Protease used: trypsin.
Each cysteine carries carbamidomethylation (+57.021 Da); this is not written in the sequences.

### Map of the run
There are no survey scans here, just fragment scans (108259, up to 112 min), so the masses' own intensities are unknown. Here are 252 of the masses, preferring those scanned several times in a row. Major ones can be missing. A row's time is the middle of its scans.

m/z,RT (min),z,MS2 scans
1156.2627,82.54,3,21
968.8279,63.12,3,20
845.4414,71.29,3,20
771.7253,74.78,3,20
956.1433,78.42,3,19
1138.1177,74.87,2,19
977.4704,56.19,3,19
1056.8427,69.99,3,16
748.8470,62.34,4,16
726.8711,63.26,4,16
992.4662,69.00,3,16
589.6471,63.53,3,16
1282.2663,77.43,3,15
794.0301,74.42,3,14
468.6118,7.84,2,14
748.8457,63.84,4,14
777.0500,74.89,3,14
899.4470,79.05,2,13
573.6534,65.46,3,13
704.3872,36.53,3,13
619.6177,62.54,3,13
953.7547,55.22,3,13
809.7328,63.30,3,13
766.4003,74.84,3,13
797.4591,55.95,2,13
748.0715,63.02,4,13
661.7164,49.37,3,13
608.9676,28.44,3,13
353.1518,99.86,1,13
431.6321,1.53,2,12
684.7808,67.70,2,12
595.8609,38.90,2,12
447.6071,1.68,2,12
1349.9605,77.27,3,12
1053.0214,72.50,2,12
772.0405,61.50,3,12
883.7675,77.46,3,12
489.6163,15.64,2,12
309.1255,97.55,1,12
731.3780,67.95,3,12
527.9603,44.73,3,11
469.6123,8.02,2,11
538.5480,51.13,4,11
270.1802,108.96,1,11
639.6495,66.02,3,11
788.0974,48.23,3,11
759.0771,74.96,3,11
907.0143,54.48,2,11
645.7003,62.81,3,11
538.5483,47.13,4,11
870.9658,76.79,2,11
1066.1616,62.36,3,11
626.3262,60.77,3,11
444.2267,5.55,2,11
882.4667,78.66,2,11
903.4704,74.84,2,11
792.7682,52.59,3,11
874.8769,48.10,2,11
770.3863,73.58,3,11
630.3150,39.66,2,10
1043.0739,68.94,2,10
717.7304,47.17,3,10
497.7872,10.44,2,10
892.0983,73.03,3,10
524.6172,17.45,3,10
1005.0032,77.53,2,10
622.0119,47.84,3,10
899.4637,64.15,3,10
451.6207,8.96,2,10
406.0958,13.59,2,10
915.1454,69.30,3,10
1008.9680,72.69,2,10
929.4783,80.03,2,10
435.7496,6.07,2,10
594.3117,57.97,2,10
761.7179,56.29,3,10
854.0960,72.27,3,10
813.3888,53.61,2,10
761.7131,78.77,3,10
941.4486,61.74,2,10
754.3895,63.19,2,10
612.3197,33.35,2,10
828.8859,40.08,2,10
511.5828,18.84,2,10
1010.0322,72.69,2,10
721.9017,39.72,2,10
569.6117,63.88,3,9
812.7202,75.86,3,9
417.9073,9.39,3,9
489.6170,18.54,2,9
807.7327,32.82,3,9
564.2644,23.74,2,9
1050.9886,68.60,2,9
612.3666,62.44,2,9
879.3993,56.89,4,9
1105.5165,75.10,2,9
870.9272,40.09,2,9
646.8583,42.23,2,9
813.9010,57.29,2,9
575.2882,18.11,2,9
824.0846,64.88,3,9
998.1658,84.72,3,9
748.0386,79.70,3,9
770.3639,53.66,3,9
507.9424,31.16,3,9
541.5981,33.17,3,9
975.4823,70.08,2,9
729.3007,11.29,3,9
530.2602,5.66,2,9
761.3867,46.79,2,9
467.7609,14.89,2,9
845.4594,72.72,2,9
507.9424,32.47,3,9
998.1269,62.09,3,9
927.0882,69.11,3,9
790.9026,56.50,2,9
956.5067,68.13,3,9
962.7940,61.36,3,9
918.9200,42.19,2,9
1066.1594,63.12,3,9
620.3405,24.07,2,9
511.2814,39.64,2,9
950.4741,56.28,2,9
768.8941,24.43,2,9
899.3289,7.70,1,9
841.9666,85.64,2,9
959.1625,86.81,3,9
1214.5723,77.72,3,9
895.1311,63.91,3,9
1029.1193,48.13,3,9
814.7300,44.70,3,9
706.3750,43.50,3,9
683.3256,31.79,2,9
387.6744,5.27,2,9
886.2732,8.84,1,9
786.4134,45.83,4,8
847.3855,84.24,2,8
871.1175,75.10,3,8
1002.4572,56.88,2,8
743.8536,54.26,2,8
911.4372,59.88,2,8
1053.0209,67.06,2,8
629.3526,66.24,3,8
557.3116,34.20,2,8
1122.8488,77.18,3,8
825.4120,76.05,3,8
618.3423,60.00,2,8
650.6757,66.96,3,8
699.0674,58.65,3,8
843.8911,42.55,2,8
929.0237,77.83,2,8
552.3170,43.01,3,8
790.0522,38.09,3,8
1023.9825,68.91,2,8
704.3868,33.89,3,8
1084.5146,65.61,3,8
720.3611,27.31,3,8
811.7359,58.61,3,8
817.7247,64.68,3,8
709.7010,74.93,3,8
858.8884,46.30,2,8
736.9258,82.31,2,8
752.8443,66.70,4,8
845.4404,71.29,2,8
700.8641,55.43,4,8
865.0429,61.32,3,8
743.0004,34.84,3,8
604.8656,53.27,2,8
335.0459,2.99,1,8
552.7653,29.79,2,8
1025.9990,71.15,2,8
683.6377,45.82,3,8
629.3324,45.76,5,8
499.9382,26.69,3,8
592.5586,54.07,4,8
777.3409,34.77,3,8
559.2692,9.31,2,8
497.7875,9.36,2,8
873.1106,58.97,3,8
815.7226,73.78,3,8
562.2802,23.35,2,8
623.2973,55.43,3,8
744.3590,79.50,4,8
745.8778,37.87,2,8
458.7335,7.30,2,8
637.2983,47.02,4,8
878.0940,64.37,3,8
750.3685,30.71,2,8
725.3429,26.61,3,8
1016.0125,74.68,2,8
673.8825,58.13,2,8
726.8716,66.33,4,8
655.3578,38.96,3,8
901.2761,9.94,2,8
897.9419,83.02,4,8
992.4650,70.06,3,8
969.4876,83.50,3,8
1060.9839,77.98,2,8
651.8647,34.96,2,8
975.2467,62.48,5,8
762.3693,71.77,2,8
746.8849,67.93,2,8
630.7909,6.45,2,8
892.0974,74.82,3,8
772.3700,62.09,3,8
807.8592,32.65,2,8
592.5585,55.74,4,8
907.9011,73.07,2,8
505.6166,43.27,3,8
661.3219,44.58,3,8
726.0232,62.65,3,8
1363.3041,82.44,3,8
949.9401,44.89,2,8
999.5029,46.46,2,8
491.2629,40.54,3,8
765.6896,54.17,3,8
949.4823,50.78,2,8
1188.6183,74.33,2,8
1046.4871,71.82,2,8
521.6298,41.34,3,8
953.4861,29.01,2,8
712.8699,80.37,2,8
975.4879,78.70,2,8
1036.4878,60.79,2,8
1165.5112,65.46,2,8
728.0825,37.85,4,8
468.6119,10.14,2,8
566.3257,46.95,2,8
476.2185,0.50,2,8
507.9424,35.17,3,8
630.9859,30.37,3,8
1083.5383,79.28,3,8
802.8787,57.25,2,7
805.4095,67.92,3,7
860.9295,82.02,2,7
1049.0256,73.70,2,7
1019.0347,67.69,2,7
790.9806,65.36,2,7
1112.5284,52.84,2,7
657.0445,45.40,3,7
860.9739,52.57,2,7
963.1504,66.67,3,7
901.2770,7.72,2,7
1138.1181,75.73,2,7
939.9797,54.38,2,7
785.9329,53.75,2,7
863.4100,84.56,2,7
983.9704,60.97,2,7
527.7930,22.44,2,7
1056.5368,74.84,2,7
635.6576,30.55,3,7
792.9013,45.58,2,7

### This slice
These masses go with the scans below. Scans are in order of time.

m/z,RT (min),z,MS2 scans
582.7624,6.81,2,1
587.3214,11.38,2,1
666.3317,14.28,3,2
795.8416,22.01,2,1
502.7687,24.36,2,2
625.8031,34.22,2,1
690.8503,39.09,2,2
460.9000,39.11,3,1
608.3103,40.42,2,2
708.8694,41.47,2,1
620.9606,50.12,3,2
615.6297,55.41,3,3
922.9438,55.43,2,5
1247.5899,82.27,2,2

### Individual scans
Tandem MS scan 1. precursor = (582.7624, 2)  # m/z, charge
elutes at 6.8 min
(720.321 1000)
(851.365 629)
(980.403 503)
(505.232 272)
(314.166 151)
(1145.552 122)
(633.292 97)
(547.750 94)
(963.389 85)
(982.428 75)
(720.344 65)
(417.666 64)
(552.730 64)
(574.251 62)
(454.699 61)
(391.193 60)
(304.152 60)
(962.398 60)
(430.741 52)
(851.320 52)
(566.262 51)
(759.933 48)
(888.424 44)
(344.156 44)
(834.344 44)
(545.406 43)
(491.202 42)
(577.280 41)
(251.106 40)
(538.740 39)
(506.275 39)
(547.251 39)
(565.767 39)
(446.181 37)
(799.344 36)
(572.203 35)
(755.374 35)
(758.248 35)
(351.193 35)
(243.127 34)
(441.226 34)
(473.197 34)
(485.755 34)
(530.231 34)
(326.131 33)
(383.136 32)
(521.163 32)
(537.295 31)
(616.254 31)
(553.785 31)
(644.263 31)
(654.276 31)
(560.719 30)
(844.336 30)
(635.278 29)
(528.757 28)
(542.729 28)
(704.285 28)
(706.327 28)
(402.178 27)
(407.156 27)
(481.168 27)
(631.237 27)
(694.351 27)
Rank 1: ALEMSQNSER (0.99)
Matched peaks: 314.17 b3; 391.19 y3; 417.67 y7-NH3++; 505.23 y4; 538.74 y9-NH3++; 547.25 y9++; 574.25 p-NH3++; 616.25 y5-NH3; 633.29 y5; 720.32 y6; 834.34 y7-NH3; 844.34 b8-NH3; 851.37 y7; 962.40 y8-H2O; 963.39 y8-NH3; 980.40 y8

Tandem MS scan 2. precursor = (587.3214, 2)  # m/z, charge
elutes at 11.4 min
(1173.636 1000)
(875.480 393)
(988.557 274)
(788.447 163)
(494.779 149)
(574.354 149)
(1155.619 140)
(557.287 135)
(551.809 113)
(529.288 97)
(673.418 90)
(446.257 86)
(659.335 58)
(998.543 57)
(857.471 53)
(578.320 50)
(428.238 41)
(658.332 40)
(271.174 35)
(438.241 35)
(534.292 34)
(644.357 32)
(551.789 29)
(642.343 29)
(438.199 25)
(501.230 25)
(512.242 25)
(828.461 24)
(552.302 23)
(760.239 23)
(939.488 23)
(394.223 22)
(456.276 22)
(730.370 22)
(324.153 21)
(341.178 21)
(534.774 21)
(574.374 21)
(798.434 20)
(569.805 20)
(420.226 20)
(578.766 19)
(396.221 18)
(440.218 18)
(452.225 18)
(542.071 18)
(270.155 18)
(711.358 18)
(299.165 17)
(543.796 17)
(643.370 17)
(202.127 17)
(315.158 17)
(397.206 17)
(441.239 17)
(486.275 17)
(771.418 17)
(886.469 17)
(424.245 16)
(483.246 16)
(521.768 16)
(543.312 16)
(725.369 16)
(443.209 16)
Rank 1: ANLSDVKVEAK (0.99)
Matched peaks: 271.17 a3; 299.17 b3; 438.24 y8++; 446.26 y4; 456.28 int. VKVE; 486.28 y9-NH3++; 494.78 y9++; 501.23 b5; 551.81 y10++; 574.35 y5; 578.32 p-H2O++; 673.42 y6; 711.36 b7-NH3; 771.42 y7-NH3; 788.45 y7; 857.47 y8-H2O; 875.48 y8; 939.49 b9-NH3; 988.56 y9; 1173.64 p

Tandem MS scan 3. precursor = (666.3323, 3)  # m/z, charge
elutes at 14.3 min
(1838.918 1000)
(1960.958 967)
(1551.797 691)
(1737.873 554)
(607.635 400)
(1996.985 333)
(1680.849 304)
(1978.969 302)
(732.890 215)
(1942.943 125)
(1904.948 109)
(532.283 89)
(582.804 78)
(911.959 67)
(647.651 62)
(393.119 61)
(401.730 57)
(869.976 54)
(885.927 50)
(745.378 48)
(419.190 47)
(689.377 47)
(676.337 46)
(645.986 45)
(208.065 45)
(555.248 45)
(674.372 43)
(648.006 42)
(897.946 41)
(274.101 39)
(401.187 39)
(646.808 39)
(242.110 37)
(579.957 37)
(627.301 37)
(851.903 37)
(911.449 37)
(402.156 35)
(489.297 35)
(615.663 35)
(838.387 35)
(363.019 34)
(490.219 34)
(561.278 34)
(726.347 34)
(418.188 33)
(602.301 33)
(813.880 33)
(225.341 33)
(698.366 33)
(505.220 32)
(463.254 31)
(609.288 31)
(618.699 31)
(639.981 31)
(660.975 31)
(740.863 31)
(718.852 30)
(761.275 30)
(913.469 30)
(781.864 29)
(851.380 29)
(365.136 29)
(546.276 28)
Rank 1: GTTGESSTLTHGEHLQTIK (0.55)
Matched peaks: 242.11 b3-H2O; 274.10 int. GES; 463.25 y8++; 489.30 y4; 689.38 y12++; 732.89 y13++; 911.45 y17-NH3++; 1551.80 y14; 1680.85 y15; 1737.87 y16; 1838.92 y17; 1996.99 p

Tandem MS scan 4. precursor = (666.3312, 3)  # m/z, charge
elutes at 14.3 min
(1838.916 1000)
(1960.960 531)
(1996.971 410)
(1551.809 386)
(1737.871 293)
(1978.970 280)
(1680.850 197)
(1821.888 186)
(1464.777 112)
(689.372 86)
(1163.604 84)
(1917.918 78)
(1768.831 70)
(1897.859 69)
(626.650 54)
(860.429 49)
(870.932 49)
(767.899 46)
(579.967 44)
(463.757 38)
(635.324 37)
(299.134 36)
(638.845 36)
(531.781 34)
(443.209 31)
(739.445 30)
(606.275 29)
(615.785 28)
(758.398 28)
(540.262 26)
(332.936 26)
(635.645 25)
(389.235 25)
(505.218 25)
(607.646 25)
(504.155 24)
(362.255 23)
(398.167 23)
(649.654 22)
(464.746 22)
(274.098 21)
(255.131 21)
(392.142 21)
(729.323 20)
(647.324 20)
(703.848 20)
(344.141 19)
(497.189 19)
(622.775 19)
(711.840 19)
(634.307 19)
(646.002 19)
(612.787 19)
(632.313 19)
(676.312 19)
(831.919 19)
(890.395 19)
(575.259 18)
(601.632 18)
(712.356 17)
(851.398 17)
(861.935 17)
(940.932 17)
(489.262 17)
Rank 1: GTTGESSTLTHGEHLQTIK (0.99)
Matched peaks: 299.13 b4-H2O; 531.78 y9++; 638.85 y11++; 647.32 y18+++; 689.37 y12++; 739.45 y6; 767.90 y14-NH3++; 831.92 y15-H2O++; 860.43 y16-H2O++; 1163.60 y10; 1464.78 y13; 1551.81 y14; 1680.85 y15; 1737.87 y16; 1821.89 y17-NH3; 1838.92 y17

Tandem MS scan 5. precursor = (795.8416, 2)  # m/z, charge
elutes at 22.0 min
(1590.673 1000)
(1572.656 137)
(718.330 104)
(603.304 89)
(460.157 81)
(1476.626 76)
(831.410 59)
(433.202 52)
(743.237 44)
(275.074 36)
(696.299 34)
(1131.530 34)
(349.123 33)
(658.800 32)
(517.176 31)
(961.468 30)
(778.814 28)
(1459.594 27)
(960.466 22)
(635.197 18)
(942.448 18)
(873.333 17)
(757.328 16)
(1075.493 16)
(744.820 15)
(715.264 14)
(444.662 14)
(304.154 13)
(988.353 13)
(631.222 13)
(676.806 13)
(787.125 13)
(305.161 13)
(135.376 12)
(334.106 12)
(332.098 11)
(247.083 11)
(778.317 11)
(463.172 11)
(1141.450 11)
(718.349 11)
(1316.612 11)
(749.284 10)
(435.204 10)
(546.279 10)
Rank 1: NCGQGNELDGLEER (0.99)
Matched peaks: 247.08 a2; 275.07 b2; 304.15 y2; 332.10 b3; 433.20 y3; 460.16 b4; 517.18 b5; 546.28 y4; 603.30 y5; 631.22 b6; 658.80 y12++; 718.33 y6; 743.24 b7-NH3; 831.41 y7; 873.33 b8; 942.45 y8-H2O; 960.47 y8; 988.35 b9; 1131.53 y10; 1141.45 b11-NH3; 1316.61 y12; 1459.59 y13-NH3; 1476.63 y13; 1590.67 p

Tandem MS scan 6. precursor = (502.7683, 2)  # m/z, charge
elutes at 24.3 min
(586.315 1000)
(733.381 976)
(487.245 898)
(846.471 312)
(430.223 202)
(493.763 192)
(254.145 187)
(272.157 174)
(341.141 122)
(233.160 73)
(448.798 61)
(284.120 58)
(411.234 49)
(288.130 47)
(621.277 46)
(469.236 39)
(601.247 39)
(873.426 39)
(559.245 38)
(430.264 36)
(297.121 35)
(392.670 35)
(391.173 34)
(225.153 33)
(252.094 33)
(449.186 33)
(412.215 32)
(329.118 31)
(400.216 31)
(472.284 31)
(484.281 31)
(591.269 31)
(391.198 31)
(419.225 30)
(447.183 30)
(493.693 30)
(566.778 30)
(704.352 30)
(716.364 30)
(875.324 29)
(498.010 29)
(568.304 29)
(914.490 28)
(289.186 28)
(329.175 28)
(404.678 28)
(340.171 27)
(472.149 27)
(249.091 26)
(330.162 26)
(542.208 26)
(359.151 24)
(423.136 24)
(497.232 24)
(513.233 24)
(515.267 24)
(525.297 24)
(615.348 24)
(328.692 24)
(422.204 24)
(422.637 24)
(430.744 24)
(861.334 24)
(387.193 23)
Rank 1: GTLFVGPGEK (0.99)
Matched peaks: 254.15 b3-H2O; 272.16 b3; 284.12 int. PGE; 341.14 int. GPGE; 412.22 y4-H2O; 419.23 b4; 430.22 y4; 469.24 y5-H2O; 487.25 y5; 493.76 p-H2O++; 568.30 y6-H2O; 586.32 y6; 716.36 y7-NH3; 733.38 y7; 846.47 y8

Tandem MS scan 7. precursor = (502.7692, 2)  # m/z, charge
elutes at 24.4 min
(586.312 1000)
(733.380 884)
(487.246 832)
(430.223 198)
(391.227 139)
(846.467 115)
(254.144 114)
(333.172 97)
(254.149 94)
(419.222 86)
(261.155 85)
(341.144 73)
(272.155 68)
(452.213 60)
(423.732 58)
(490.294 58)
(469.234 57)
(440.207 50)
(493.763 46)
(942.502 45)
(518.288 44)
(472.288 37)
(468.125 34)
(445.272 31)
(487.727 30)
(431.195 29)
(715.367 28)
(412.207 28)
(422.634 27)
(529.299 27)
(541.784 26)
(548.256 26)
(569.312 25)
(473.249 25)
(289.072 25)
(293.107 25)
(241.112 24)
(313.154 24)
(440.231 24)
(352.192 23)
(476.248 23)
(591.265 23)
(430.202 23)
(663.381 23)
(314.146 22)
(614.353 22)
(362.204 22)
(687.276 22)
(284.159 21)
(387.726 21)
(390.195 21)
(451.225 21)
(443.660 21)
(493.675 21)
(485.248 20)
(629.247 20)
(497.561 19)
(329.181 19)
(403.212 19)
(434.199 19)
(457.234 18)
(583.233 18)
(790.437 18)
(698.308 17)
Same precursor as scan 6 and at about the same time. Recurring here: scan 6's b3, b4, y4, y5, y6, y7 and y8.
Rank 1: GTLFVGPGEK (0.99)
Matched peaks: 254.15 b3-H2O; 261.16 int. LF; 272.16 b3; 333.17 y3; 362.20 int. TLF; 391.23 a4; 412.21 y4-H2O; 419.22 b4; 423.73 y8++; 430.22 y4; 469.23 y5-H2O; 487.25 y5; 490.29 a5; 493.76 p-H2O++; 518.29 b5; 586.31 y6; 715.37 y7-H2O; 733.38 y7; 846.47 y8

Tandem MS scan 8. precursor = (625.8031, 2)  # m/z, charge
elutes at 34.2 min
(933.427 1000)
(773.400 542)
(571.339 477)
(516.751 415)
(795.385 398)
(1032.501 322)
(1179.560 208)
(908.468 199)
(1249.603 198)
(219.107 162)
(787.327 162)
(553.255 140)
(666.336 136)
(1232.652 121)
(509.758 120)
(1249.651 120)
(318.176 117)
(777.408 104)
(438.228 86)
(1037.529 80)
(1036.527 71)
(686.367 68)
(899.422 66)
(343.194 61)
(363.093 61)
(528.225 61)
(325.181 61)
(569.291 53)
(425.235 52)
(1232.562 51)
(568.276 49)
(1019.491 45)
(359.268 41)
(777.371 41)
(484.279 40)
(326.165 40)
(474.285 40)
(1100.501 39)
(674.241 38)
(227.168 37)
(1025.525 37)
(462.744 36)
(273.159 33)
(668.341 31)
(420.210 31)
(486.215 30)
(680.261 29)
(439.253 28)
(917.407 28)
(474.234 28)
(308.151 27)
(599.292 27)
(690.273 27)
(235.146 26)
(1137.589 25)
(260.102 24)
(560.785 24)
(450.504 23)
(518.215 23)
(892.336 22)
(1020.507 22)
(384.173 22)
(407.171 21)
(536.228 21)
Rank 1: AFVCSDPDLVK (0.99)
Matched peaks: 219.11 b2; 260.10 int. VC; 318.18 b3; 359.27 y3; 363.09 int. CSD; 407.17 int. FVC; 425.24 int. PDLV; 474.29 y4; 516.75 y9++; 571.34 y5; 680.26 b6; 686.37 y6; 773.40 y7; 892.34 b8; 933.43 y8; 1032.50 y9; 1179.56 y10

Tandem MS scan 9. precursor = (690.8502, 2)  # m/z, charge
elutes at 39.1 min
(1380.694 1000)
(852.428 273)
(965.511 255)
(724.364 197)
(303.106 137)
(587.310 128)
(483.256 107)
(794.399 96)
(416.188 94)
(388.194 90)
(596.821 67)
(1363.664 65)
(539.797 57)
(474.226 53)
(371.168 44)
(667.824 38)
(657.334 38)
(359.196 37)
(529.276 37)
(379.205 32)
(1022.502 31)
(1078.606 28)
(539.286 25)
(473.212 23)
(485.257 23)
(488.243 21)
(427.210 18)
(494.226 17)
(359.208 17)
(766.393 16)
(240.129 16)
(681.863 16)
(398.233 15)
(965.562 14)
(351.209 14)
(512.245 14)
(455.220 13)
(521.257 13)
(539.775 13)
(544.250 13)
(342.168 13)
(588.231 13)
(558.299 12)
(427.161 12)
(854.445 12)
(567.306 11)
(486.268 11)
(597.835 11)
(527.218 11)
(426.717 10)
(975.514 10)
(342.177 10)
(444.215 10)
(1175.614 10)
Rank 1: GMNILGAHIDSPR (0.99)
Matched peaks: 303.11 b3; 342.18 y3-NH3; 359.21 y3; 379.21 int. LGAH; 416.19 b4; 426.72 y8++; 474.23 y4; 483.26 y9++; 512.25 b5-NH3; 529.28 b5; 539.80 y10++; 587.31 y5; 596.82 y11++; 657.33 b7; 724.36 y6; 766.39 a8; 794.40 b8; 852.43 y8; 965.51 y9; 1022.50 b10; 1078.61 y10; 1175.61 y11-NH3; 1380.69 p

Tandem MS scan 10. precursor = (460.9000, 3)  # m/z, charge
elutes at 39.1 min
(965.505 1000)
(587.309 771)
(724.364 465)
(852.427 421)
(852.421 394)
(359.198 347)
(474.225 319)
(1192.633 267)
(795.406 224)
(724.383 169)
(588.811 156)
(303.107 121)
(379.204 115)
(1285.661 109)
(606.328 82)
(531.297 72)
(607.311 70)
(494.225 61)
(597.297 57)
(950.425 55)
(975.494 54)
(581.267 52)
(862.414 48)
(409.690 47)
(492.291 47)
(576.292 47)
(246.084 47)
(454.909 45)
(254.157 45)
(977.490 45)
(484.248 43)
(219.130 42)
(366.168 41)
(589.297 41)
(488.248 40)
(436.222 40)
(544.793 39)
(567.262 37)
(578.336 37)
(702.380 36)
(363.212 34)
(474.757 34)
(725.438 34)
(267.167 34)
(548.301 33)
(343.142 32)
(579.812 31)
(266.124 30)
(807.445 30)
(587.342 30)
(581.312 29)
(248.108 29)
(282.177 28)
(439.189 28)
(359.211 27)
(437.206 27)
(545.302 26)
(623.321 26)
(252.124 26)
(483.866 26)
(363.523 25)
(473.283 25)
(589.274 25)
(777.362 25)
Same neutral mass as scan 9, at another charge and at about the same time. The peaks in common include scan 9's b3, y3, y4, y5, y8 and y9.
Rank 1: GMNILGAHIDSPR (0.99)
Matched peaks: 254.16 y2-H2O; 266.12 int. GAH; 303.11 b3; 359.20 y3; 379.20 int. LGAH; 437.21 int. AHID; 454.91 p-H2O+++; 474.23 y4; 531.30 y10-NH3++; 587.31 y5; 724.38 y6; 777.36 b8-NH3; 795.41 y7; 852.43 y8; 965.51 y9; 1192.63 y11

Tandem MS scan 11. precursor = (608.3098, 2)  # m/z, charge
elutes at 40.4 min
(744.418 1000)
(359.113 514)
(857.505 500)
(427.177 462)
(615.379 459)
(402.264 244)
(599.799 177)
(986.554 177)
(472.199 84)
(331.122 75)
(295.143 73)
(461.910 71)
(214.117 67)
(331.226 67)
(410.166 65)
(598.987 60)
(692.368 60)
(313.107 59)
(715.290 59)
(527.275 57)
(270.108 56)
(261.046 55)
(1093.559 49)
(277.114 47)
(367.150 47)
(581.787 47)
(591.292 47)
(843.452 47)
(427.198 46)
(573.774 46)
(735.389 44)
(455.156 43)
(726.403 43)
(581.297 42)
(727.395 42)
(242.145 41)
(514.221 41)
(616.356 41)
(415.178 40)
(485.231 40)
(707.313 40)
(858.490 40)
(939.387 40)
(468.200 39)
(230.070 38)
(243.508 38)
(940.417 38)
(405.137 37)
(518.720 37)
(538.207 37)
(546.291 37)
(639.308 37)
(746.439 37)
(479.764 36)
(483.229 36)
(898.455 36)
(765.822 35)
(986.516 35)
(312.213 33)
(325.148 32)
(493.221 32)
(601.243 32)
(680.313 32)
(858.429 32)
Rank 1: DNELENVAALK (0.99)
Matched peaks: 214.12 int. NV; 331.12 a3; 331.23 y3; 359.11 b3; 402.26 y4; 472.20 b4; 599.80 p-NH3++; 601.24 b5; 615.38 y6; 715.29 b6; 726.40 y7-H2O; 727.40 y7-NH3; 744.42 y7; 857.51 y8; 939.39 b9-NH3; 986.55 y9

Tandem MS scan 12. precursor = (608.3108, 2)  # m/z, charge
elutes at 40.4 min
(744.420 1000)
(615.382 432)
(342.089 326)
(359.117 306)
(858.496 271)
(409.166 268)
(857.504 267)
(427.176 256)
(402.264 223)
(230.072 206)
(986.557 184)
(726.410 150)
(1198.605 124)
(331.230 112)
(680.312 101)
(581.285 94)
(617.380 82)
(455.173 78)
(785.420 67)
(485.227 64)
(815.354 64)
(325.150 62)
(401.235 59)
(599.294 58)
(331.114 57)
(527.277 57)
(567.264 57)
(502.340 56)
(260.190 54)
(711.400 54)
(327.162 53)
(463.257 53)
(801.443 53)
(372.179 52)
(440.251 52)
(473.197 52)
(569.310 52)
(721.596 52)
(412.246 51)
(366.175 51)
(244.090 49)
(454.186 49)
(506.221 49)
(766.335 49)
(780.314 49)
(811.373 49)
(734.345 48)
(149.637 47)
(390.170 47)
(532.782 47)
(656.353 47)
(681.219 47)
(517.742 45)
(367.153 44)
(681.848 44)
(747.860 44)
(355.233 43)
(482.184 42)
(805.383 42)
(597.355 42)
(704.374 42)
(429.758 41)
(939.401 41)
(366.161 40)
The same precursor as scan 11 and at about the same time. Shared peaks include scan 11's b3, y3, y4, y6, y7, y8 and y9.
Rank 1: DNELENVAALK (0.99)
Matched peaks: 230.07 b2; 244.09 int. NE; 260.19 y2; 331.23 y3; 342.09 b3-NH3; 355.23 int. VAAL; 359.12 b3; 402.26 y4; 454.19 b4-H2O; 455.17 b4-NH3; 599.29 p-H2O++; 615.38 y6; 726.41 y7-H2O; 744.42 y7; 857.50 y8; 939.40 b9-NH3; 986.56 y9

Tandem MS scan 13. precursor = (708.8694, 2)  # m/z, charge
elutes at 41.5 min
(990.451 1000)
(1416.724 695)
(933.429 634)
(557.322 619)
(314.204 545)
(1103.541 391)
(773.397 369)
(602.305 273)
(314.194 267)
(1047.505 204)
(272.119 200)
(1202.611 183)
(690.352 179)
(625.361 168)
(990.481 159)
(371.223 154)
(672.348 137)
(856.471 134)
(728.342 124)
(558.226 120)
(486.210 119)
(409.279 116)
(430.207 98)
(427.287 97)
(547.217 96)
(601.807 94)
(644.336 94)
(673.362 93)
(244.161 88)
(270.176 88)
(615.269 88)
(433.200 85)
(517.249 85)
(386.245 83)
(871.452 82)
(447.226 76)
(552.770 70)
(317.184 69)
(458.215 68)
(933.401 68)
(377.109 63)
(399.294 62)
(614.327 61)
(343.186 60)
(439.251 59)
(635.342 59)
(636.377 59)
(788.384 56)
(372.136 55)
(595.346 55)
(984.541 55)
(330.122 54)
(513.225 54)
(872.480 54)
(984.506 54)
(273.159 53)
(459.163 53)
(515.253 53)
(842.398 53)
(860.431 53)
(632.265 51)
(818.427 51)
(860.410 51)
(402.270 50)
Rank 1: TLVLGCTDPEIAK (0.99)
Matched peaks: 314.20 b3; 377.11 int. CTD; 399.29 a4; 409.28 b4-H2O; 427.29 b4; 430.21 int. VLGC; 458.22 y8-H2O++; 557.32 y5; 601.81 y11++; 644.34 b6; 672.35 y6; 773.40 y7; 842.40 b8-H2O; 860.41 b8; 933.43 y8; 990.45 y9; 1103.54 y10; 1202.61 y11; 1416.72 p

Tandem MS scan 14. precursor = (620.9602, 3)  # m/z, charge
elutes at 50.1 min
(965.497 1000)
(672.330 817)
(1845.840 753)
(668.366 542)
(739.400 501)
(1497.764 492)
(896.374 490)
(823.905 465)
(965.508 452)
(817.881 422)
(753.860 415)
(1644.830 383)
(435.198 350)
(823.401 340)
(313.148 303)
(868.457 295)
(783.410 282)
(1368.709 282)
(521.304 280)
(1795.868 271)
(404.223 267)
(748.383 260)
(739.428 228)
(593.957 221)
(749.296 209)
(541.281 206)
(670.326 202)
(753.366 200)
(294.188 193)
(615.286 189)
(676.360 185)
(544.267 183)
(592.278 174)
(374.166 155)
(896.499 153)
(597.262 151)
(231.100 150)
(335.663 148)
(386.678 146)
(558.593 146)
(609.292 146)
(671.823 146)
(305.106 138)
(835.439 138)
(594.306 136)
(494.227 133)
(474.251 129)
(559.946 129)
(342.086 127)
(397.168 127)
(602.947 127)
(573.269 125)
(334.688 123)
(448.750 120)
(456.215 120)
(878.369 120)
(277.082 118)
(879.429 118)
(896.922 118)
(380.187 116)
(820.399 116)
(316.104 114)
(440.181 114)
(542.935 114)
Rank 1: SEM[Oxidation]EQKFPEAFVQFK (0.99)
Matched peaks: 334.69 y5++; 374.17 int. FPE; 440.18 b7-NH3++; 474.25 y8-H2O++; 521.30 y4; 597.26 b10++; 615.29 p-NH3+++; 668.37 y5; 672.33 int. PEAFVQ; 676.36 y11-NH3++; 739.40 y6; 749.30 b6; 868.46 y7; 878.37 b7-H2O; 896.37 b7; 965.51 y8; 1368.71 y11; 1497.76 y12; 1644.83 y13

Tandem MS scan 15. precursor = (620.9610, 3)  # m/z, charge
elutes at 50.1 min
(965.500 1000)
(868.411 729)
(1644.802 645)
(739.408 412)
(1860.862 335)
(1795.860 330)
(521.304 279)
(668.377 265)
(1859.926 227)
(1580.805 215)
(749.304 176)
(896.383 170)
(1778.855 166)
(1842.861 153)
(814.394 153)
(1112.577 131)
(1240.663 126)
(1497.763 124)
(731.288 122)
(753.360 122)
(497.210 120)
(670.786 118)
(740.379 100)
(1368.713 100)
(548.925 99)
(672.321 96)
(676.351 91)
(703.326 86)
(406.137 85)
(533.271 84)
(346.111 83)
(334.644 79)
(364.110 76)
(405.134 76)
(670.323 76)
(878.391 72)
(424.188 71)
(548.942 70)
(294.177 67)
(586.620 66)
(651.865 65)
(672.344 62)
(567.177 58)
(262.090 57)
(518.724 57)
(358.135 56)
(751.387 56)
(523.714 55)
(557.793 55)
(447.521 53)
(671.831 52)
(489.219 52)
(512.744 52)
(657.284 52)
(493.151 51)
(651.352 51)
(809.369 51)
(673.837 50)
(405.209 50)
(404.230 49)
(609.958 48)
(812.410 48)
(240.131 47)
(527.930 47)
Same precursor as scan 14 and at about the same time. Shared peaks include that scan's b7, y4, y5, y6, y8, y11, y12 and y13.
Rank 1: SEM[Oxidation]EQKFPEAFVQFK (0.99)
Matched peaks: 294.18 y2; 346.11 b3-H2O; 364.11 b3; 405.21 y3-NH3; 493.15 b4; 497.21 b8++; 521.30 y4; 533.27 int. EQKF; 651.35 y5-NH3; 668.38 y5; 670.79 b11++; 676.35 y11-NH3++; 731.29 b6-H2O; 739.41 y6; 740.38 y12-H2O++; 749.30 b6; 814.39 y13-NH3++; 896.38 b7; 965.50 y8; 1112.58 y9; 1240.66 y10; 1368.71 y11; 1497.76 y12; 1580.81 y13-CH4SO; 1644.80 y13; 1860.86 p

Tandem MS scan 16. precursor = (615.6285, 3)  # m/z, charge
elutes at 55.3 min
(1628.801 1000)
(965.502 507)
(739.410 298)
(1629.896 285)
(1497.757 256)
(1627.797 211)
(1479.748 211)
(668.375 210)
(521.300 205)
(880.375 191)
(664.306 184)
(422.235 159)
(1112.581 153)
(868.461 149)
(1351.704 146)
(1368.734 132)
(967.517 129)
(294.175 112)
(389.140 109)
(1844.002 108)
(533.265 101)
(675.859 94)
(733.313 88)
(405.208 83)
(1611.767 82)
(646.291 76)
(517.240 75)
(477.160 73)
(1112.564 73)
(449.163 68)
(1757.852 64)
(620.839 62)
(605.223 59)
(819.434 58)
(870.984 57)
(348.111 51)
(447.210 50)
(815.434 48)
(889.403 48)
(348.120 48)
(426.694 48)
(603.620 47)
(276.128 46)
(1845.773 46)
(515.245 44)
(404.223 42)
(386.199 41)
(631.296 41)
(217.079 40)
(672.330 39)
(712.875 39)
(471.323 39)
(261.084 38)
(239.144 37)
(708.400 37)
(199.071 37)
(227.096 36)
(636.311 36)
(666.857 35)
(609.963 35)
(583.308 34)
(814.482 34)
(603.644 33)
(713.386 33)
Against scan 14, this peptide measures about 16.00 Da lighter. Shared peaks include that scan's y4, y5, y6, y7, y8, y11 and y12. Moved by the same mass: that scan's b6 to 733.31, b7 to 880.38, y13 to 1628.80.
Rank 1: SEMEQKFPEAFVQFK (0.99)
Matched peaks: 199.07 b2-H2O; 217.08 b2; 294.18 y2; 348.12 b3; 386.20 int. EQK; 405.21 y3-NH3; 422.24 y3; 477.16 b4; 517.24 int. MEQK; 521.30 y4; 533.27 int. EQKF; 605.22 b5; 609.96 p-NH3+++; 620.84 y10++; 668.38 y5; 672.33 int. PEAFVQ; 675.86 y11-H2O++; 733.31 b6; 739.41 y6; 868.46 y7; 880.38 b7; 965.50 y8; 1112.58 y9; 1351.70 y11-NH3; 1368.73 y11; 1479.75 y12-H2O; 1497.76 y12; 1611.77 y13-NH3; 1628.80 y13; 1757.85 y14

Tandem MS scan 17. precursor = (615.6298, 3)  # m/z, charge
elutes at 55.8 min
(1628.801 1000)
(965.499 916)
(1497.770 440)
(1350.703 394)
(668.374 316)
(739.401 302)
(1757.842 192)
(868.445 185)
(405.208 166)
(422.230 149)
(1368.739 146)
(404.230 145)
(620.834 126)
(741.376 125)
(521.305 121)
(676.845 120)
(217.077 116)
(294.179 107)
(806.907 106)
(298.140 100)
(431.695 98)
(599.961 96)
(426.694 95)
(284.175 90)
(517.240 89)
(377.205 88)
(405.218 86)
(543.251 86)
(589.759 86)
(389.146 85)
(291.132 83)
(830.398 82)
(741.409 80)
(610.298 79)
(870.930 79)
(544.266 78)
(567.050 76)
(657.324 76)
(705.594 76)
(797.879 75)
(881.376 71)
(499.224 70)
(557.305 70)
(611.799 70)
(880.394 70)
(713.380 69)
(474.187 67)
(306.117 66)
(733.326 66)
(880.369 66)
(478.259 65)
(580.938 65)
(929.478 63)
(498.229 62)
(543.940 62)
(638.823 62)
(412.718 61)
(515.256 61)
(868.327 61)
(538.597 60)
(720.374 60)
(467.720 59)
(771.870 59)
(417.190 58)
The same precursor as scan 16. Shared peaks include that scan's y6, y7, y8, y10++, y11, y12, y13 and y14.
Rank 1: SEMEQKFPEAFVQFK (0.99)
Matched peaks: 217.08 b2; 294.18 y2; 389.15 int. MEQ; 405.22 y3-NH3; 422.23 y3; 431.70 b7-H2O++; 517.24 int. MEQK; 521.31 y4; 620.83 y10++; 668.37 y5; 733.33 b6; 739.40 y6; 868.45 y7; 870.93 y14-NH3++; 880.39 b7; 965.50 y8; 1350.70 y11-H2O; 1368.74 y11; 1497.77 y12; 1628.80 y13; 1757.84 y14

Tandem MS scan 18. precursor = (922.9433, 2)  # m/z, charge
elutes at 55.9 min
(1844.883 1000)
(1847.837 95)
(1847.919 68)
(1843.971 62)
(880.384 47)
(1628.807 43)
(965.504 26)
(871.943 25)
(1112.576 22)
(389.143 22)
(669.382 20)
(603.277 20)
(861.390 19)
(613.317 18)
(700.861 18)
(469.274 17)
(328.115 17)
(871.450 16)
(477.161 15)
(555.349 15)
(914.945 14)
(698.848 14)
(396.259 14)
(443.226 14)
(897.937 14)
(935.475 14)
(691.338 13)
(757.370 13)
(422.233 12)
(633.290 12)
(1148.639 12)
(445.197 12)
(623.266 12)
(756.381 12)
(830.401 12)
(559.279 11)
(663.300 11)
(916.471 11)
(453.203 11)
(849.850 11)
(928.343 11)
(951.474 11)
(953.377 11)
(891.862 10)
Same neutral mass as scan 17, in a different charge state and at about the same time. The peaks in common include that scan's b7, y3, y8 and y13.
Rank 1: SEMEQKFPEAFVQFK (0.75)
Matched peaks: 422.23 y3; 477.16 b4; 880.38 b7; 965.50 y8; 1112.58 y9; 1628.81 y13; 1844.88 p

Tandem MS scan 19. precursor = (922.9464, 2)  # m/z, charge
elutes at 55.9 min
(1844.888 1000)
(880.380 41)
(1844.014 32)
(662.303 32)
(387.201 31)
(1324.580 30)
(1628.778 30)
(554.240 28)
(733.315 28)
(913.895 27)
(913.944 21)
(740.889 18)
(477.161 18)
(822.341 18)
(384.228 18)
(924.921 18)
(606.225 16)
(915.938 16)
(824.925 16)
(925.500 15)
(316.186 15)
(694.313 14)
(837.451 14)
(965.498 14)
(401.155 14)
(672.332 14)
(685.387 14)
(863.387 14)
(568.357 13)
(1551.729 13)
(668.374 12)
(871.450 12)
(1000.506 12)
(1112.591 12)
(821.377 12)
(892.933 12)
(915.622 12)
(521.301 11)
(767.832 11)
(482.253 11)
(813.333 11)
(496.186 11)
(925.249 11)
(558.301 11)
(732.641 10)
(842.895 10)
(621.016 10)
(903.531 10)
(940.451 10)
The same neutral mass as scan 17, at another charge and at about the same time. Shared peaks include scan 17's b6, b7, y4, y5 and y8.
Rank 1: SEMEQKFPEAFVQFK (0.90)
Matched peaks: 477.16 b4; 521.30 y4; 668.37 y5; 733.32 b6; 880.38 b7; 913.94 p-H2O++; 965.50 y8; 1324.58 b11; 1844.89 p

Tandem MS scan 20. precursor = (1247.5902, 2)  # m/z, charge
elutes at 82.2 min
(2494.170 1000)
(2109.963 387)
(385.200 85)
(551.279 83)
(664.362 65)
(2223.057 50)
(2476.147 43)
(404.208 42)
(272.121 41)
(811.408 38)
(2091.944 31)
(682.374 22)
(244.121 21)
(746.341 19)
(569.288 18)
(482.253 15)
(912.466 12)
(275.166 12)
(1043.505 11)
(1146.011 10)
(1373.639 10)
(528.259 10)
Rank 1: DGVIPSLETMSENNEDVLFEAGK (0.99)
Matched peaks: 272.12 b3; 275.17 y3; 385.20 b4; 404.21 y4; 482.25 b5; 528.26 int. PSLET; 551.28 y5; 569.29 b6; 664.36 y6; 682.37 b7; 811.41 b8; 912.47 b9; 1043.51 b10; 1373.64 b13; 2091.94 y19-H2O; 2109.96 y19; 2223.06 y20

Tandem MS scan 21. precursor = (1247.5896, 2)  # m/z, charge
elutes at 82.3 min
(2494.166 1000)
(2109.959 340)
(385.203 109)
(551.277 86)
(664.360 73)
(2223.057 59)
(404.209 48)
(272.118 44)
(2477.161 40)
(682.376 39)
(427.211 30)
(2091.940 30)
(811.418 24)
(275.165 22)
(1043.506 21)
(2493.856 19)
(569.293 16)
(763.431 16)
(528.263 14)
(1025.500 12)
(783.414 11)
Same precursor as scan 20 and at about the same time. Recurring here: that scan's b7, b8, b10, y4, y5, y6, y19 and y20.
Rank 1: DGVIPSLETMSENNEDVLFEAGK (0.90)
Matched peaks: 385.20 b4; 404.21 y4; 528.26 int. PSLET; 551.28 y5; 569.29 b6; 664.36 y6; 682.38 b7; 763.43 y7; 811.42 b8; 1025.50 b10-H2O; 1043.51 b10; 2091.94 y19-H2O; 2109.96 y19; 2223.06 y20; 2494.17 p

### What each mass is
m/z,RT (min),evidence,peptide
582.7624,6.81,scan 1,ALEMSQNSER
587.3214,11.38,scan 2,ANLSDVKVEAK
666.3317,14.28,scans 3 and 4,GTTGESSTLTHGEHLQTIK
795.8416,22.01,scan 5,NCGQGNELDGLEER
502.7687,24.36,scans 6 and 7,GTLFVGPGEK
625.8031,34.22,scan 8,AFVCSDPDLVK
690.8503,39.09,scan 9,GMNILGAHIDSPR
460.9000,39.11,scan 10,GMNILGAHIDSPR
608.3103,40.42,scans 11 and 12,DNELENVAALK
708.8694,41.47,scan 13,TLVLGCTDPEIAK
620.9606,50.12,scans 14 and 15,SEM[Oxidation]EQKFPEAFVQFK
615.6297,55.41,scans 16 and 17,SEMEQKFPEAFVQFK
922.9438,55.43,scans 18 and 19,SEMEQKFPEAFVQFK
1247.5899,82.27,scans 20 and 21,DGVIPSLETMSENNEDVLFEAGK